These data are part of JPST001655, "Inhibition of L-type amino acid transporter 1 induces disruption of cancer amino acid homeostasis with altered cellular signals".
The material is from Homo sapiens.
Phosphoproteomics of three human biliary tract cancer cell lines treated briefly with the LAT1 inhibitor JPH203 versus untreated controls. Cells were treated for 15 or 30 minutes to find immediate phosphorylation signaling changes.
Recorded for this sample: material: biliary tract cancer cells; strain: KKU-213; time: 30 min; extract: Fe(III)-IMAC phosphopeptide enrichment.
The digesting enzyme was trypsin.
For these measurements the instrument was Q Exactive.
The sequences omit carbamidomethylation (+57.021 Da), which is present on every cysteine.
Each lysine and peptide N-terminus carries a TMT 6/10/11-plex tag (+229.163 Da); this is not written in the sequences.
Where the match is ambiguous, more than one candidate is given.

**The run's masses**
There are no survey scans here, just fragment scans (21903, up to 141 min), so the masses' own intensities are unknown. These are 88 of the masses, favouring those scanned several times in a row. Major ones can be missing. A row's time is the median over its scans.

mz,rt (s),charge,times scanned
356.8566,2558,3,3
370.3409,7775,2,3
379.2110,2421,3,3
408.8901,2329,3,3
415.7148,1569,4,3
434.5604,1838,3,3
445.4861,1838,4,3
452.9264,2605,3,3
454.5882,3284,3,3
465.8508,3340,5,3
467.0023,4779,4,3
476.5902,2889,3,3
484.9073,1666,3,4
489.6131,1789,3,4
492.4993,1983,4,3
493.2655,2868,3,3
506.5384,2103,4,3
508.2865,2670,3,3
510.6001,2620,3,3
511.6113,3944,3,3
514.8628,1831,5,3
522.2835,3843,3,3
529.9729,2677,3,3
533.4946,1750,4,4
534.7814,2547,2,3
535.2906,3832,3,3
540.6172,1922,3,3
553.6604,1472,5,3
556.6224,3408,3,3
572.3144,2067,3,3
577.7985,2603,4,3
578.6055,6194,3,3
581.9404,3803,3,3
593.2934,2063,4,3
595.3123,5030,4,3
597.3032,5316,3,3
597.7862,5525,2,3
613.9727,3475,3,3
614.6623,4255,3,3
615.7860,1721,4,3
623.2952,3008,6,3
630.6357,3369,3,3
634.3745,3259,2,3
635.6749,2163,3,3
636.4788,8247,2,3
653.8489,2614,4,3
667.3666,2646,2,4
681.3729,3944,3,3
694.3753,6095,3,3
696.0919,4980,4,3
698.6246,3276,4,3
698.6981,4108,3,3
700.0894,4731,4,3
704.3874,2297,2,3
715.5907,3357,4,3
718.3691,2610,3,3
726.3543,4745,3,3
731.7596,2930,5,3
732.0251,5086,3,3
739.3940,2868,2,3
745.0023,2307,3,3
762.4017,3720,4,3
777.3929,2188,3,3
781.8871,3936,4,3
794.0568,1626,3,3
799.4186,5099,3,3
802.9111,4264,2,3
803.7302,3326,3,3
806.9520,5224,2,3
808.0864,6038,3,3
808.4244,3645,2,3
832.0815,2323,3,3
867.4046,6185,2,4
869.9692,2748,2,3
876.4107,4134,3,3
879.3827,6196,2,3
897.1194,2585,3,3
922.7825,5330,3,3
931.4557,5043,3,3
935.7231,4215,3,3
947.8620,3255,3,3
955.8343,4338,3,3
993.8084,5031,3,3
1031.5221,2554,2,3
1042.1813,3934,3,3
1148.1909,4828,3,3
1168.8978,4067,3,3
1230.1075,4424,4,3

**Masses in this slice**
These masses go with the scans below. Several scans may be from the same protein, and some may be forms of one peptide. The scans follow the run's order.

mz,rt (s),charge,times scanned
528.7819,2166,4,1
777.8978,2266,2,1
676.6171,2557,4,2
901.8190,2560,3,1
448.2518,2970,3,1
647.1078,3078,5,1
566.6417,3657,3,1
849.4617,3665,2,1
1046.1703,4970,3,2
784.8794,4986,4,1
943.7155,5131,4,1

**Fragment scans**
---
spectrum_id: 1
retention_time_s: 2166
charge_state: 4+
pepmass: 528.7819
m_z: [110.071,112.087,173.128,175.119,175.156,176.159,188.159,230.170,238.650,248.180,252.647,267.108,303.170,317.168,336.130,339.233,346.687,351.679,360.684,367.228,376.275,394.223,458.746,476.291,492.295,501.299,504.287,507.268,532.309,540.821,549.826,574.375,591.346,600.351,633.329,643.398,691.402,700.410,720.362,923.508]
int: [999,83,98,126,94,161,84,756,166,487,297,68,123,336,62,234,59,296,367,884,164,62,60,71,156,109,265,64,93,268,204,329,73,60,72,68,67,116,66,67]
Annotation:
- 376.275: y1
- 574.375: y3
- 501.299: y7^2+
- 549.826: y8^2+
- 367.228: b1
- 504.287: b2
- 252.647: b2^2+
- 633.329: b3
- 317.168: b3^2+
- 720.362: b4
- 360.684: b4^2+
- 643.398: y4-H2O
- 492.295: y7-H2O^2+
- 540.821: y8-H2O^2+
- 591.346: y9-H3PO4^2+
- 691.402: y11-H3PO4^2+
- 351.679: b4-H2O^2+
- 458.746: b6-H3PO4^2+
- 507.268: b7-H3PO4^2+
- 339.233: a1
- 476.291: a2
- 267.108: int. HE
- 110.071: imm. H
- 112.087: imm. R-NH3
- 230.170: intact tag
Sequences that fit:
1. HHESIT[+79.9663]PPSRSPTK - good, 85%
2. HHES[+79.9663]ITPPSRSPTK - speculative, 5%
Positional isomers that this scan does not fully resolve.

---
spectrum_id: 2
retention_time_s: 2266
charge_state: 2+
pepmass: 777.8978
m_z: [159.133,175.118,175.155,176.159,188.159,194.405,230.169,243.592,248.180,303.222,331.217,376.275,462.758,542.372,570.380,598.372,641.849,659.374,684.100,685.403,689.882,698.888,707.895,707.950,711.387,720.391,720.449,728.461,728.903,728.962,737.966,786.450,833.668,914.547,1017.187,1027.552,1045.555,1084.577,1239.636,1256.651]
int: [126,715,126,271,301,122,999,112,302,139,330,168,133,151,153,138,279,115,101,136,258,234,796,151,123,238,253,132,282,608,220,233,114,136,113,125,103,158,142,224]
Annotation:
- 175.118: y1
- 331.217: b1
- 598.372: b4
- 685.403: b5
- 786.450: b6
- 641.849: b11-H3PO4^2+
- 303.222: a1
- 570.380: a4
- 728.903: parent-H3PO4^2+
- 230.169: intact tag
Sequences that fit:
1. TGPLSTSS[+79.9663]PSRR - tentative, 40%
2. TGPLSTSSPS[+79.9663]RR - speculative, 25%
3. TGPLSTS[+79.9663]SPSRR - speculative, 20%
4. anything else - speculative, 15%
Positional isomers that this scan does not fully resolve.

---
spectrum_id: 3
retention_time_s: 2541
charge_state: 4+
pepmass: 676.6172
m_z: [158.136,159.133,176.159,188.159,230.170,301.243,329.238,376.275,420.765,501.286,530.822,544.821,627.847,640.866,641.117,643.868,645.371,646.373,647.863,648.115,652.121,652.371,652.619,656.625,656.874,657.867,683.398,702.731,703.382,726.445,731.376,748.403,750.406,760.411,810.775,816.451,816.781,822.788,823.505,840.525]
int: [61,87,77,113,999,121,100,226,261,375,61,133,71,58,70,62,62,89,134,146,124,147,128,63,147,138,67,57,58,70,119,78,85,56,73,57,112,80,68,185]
Annotation:
- 376.275: y1
- 840.525: y5
- 420.765: y5^2+
- 329.238: b1
- 501.286: b3
- 731.376: b5
- 544.821: b6^2+
- 657.867: b8^2+
- 726.445: y4-NH3
- 823.505: y5-NH3
- 646.373: y9-H3PO4^2+
- 301.243: a1
- 703.382: a5
- 652.121: parent-H3PO4^4+
- 230.170: intact tag
- 652.371: parent-H3PO4^4+ isotope
- 652.619: parent-H3PO4^4+ 2nd isotope
Sequences that fit:
1. VGDTEKPEPERS[+79.9663]PPNRK - good, 90%

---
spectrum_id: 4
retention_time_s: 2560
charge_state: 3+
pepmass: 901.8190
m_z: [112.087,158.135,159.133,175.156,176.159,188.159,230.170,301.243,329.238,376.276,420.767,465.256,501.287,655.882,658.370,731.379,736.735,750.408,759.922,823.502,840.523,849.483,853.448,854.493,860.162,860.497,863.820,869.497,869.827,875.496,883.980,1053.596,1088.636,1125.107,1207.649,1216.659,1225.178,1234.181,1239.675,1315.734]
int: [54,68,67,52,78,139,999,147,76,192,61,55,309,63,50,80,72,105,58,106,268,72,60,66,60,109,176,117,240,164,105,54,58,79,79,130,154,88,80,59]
The same neutral mass as scan 3, at another charge and at about the same time. The peaks in common include scan 3's b1, b3, b5, y1, y5 and y5^2+.
Annotation:
- 376.276: y1
- 840.523: y5
- 420.767: y5^2+
- 329.238: b1
- 501.287: b3
- 731.379: b5
- 1088.636: b6
- 823.502: y5-NH3
- 301.243: a1
- 465.256: int. PPNR
- 112.087: imm. R-NH3
- 230.170: intact tag
Sequences that fit:
1. VGDTEKPEPERS[+79.9663]PPNRK - good, 90%

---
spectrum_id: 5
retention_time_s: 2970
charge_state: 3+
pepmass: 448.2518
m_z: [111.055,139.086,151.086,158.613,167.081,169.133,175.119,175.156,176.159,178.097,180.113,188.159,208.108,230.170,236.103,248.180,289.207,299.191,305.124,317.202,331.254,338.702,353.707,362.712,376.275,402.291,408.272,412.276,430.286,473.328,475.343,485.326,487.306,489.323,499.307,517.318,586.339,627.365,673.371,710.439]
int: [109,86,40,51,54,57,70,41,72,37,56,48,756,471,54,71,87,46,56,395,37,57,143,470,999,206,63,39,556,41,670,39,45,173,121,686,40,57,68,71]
Annotation:
- 376.275: y1
- 475.343: y2
- 317.202: b1
- 430.286: b2
- 517.318: b3
- 412.276: b2-H2O
- 499.307: b3-H2O
- 586.339: b4-H2O
- 673.371: b5-H3PO4
- 289.207: a1
- 402.291: a2
- 489.323: a3
- 230.170: intact tag
Sequences that fit:
1. SLSSS[+79.9663]PVK - good, 85%
2. SLSS[+79.9663]SPVK - speculative, 10%
Positional isomers that this scan does not fully resolve.

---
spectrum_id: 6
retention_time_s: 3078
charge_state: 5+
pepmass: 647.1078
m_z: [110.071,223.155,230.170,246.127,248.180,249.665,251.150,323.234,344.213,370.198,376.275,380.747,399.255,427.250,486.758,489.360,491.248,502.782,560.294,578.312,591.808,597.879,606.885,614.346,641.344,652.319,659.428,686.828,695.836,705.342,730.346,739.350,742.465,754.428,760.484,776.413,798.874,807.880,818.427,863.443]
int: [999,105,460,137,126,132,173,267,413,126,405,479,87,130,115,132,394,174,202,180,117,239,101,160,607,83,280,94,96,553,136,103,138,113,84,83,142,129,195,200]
Annotation:
- 376.275: y1
- 489.360: y2
- 323.234: y3^2+
- 760.484: y4
- 380.747: y4^2+
- 502.782: y6^2+
- 560.294: y7^2+
- 344.213: b1
- 491.248: b2
- 705.342: b4
- 818.427: b5
- 652.319: y9-H3PO4^2+
- 695.836: y10-H3PO4^2+
- 739.350: y11-H3PO4^2+
- 807.880: y12-H3PO4^2+
- 427.250: b2-CH4SO
- 641.344: b4-CH4SO
- 754.428: b5-CH4SO
- 863.443: b13-H2O^2+
- 223.155: int. HL-CO
- 251.150: int. HL
- 110.071: imm. H
- 230.170: intact tag
Sequences that fit:
1. NM[+15.9949]VDLVNTHHLHSSS[+79.9663]DDEDDRLK - fair, 70%
2. NM[+15.9949]VDLVNTHHLHSS[+79.9663]SDDEDDRLK - speculative, 15%
3. NM[+15.9949]VDLVNTHHLHS[+79.9663]SSDDEDDRLK - speculative, 10%
Positional isomers that this scan does not fully resolve.

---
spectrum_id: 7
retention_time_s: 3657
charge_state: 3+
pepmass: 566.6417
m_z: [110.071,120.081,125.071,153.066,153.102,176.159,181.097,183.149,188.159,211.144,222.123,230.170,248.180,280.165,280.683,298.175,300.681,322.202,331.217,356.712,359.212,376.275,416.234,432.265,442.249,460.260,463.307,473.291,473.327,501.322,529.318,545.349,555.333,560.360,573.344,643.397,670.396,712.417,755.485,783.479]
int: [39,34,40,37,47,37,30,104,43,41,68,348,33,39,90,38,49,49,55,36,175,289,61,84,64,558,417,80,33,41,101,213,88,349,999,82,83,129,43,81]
Annotation:
- 376.275: y1
- 463.307: y2
- 560.360: y3
- 280.683: y3^2+
- 359.212: b1
- 460.260: b2
- 573.344: b3
- 670.396: b4
- 783.479: b5
- 643.397: y4-H3PO4
- 322.202: y4-H3PO4^2+
- 442.249: b2-H2O
- 555.333: b3-H2O
- 331.217: a1
- 432.265: a2
- 545.349: a3
- 755.485: a5
- 183.149: int. LP-CO
- 211.144: int. LP
- 280.165: int. PIS-H2O
- 298.175: int. PIS
- 230.170: intact tag
Sequences that fit:
1. ETLPISST[+79.9663]PSK - good, 90%

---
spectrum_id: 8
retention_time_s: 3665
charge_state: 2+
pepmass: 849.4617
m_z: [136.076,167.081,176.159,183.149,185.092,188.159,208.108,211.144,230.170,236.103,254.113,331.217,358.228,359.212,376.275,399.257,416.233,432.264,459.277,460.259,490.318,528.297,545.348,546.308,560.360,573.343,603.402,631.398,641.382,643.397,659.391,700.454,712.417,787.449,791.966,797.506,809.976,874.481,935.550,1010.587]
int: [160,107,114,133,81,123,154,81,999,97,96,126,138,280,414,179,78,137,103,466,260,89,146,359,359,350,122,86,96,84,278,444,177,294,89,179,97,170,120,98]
The same neutral mass as scan 7, at another charge and at about the same time. Shared peaks include that scan's b1, b2, b3, y1 and y3.
Annotation:
- 376.275: y1
- 560.360: y3
- 359.212: b1
- 460.259: b2
- 573.343: b3
- 643.397: y4-H3PO4
- 331.217: a1
- 432.264: a2
- 545.348: a3
- 230.170: intact tag
Sequences that fit:
1. ETLPISST[+79.9663]PSK - fair, 70%
2. ETLPIS[+79.9663]STPSK - speculative, 15%
3. ETLPISS[+79.9663]TPSK - speculative, 10%
Positional isomers that this scan does not fully resolve.

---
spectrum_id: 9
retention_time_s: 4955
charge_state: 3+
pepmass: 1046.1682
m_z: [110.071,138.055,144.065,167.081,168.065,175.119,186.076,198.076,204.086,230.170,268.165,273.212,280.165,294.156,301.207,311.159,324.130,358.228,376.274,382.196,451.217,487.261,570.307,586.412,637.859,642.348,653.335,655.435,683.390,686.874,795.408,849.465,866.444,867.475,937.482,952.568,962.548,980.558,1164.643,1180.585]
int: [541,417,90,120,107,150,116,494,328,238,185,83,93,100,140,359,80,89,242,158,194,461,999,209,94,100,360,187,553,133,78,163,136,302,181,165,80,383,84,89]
Annotation:
- 175.119: y1
- 487.261: y5
- 301.207: b1
- 358.228: b2
- 570.307: b4
- 683.390: b5
- 867.475: b7
- 980.558: b8
- 1164.643: b10
- 686.874: b12^2+
- 653.335: y7-H3PO4
- 795.408: y9-H3PO4
- 866.444: y10-H3PO4
- 937.482: y11-H3PO4
- 1180.585: y13-H3PO4
- 849.465: b7-H2O
- 962.548: b8-H2O
- 642.348: b11-H2O^2+
- 273.212: a1
- 952.568: a8
- 110.071: imm. H
- 230.170: intact tag
Sequences that fit:
1. AGPDLPSLPSHALEDEGWAAAAPS[+79.9663]PGSAR - firm, 99%

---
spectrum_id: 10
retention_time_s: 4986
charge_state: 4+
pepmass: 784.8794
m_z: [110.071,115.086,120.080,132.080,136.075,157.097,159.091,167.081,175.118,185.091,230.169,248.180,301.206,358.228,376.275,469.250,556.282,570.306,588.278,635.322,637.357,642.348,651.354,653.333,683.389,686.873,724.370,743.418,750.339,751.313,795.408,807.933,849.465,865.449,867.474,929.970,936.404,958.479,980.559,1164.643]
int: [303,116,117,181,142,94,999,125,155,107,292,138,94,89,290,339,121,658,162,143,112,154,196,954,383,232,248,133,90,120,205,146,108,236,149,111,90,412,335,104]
Same neutral mass as scan 9, in a different charge state. A modification may sit on another residue here, which would move the fragments between the two sites. Shared peaks include scan 9's b2, b4, b5, b7, b8, b10, b12^2+ and y1.
Annotation:
- 175.118: y1
- 751.313: y7
- 301.206: b1
- 358.228: b2
- 570.306: b4
- 683.389: b5
- 867.474: b7
- 980.559: b8
- 1164.643: b10
- 651.354: b11^2+
- 686.873: b12^2+
- 743.418: b13^2+
- 807.933: b14^2+
- 865.449: b15^2+
- 929.970: b16^2+
- 958.479: b17^2+
- 469.250: y5-H3PO4
- 556.282: y6-H3PO4
- 653.333: y7-H3PO4
- 724.370: y8-H3PO4
- 795.408: y9-H3PO4
- 849.465: b7-H2O
- 642.348: b11-H2O^2+
- 157.097: int. PS-CO
- 167.081: int. PS-H2O
- 185.091: int. PS
- 110.071: imm. H
- 159.091: imm. W
- 230.169: intact tag
Sequences that fit:
1. AGPDLPSLPSHALEDEGWAAAAPSPGS[+79.9663]AR - good, 90%
2. AGPDLPSLPSHALEDEGWAAAAPS[+79.9663]PGSAR - speculative, 10%
Positional isomers that this scan does not fully resolve.

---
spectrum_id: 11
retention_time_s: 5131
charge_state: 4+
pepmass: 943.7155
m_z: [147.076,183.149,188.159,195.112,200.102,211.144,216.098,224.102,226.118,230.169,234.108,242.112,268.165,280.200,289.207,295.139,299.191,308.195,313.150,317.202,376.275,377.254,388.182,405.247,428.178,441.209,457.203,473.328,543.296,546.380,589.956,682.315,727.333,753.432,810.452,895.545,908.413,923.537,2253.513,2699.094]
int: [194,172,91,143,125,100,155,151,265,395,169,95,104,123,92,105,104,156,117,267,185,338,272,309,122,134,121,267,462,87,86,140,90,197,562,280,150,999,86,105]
Annotation:
- 147.076: y1
- 234.108: y2
- 388.182: y4
- 317.202: b1
- 543.296: b3
- 753.432: b5
- 810.452: b6
- 923.537: b7
- 216.098: y2-H2O
- 457.203: y5-H3PO4
- 682.315: y8-H3PO4
- 908.413: y10-H3PO4
- 289.207: a1
- 895.545: a7
- 183.149: int. PL-CO
- 195.112: int. PP
- 200.102: int. AQ
- 211.144: int. PL
- 224.102: int. PGS-H2O
- 226.118: int. PQ
- 242.112: int. PGS
- 268.165: int. PLG
- 295.139: int. PQS-H2O
- 308.195: int. PPI
- 313.150: int. PQS
- 405.247: int. PPPI
- 441.209: int. PQSQ
- 230.169: intact tag
Sequences that fit:
1. SPEPLGLPQSQSAQALTPPPIPNGSAPEGPAS[+79.9663]PGSQ via the M+1 peak - good, 90%

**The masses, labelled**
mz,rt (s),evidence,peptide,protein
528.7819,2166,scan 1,HHESIT[+79.9663]PPSRSPTK (site uncertain),SLX4
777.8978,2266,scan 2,TGPLSTSS[+79.9663]PSRR (site uncertain),SLX4
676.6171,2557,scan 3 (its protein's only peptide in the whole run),VGDTEKPEPERS[+79.9663]PPNRK,C9orf78 (rests on one peptide)
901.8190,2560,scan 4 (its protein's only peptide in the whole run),VGDTEKPEPERS[+79.9663]PPNRK,C9orf78 (rests on one peptide)
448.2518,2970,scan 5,SLSSS[+79.9663]PVK (site uncertain),CDC42EP4
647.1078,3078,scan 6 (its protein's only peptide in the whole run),NM[+15.9949]VDLVNTHHLHSSS[+79.9663]DDEDDRLK (site uncertain),PPP6R1 (rests on one peptide)
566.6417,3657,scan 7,ETLPISST[+79.9663]PSK,FOXM1
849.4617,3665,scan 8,ETLPISST[+79.9663]PSK (site uncertain),FOXM1
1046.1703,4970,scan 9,AGPDLPSLPSHALEDEGWAAAAPS[+79.9663]PGSAR,CDC42EP4
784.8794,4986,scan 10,AGPDLPSLPSHALEDEGWAAAAPSPGS[+79.9663]AR (site uncertain),CDC42EP4
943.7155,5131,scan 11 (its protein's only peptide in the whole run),SPEPLGLPQSQSAQALTPPPIPNGSAPEGPAS[+79.9663]PGSQ via the M+1 peak,PPP6R1 (rests on one peptide)

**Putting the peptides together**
- Scans 1 and 2: 2 peptides of Structure-specific endonuclease subunit SLX4 (SLX4, Q8IY92). These scans cover residues 1446-1457 and 1671-1684 of its 1834 residues.
- Scans 5, 9 and 10: 2 peptides of Cdc42 effector protein 4 (CDC42EP4, Q9H3Q1). These scans cover residues 138-145 and 269-297 of its 356 residues.
- Scans 6 and 11: 2 peptides of Serine/threonine-protein phosphatase 6 regulatory subunit 1 (PPP6R1, Q9UPN7). These scans cover residues 517-539 and 846-881 of its 881 residues.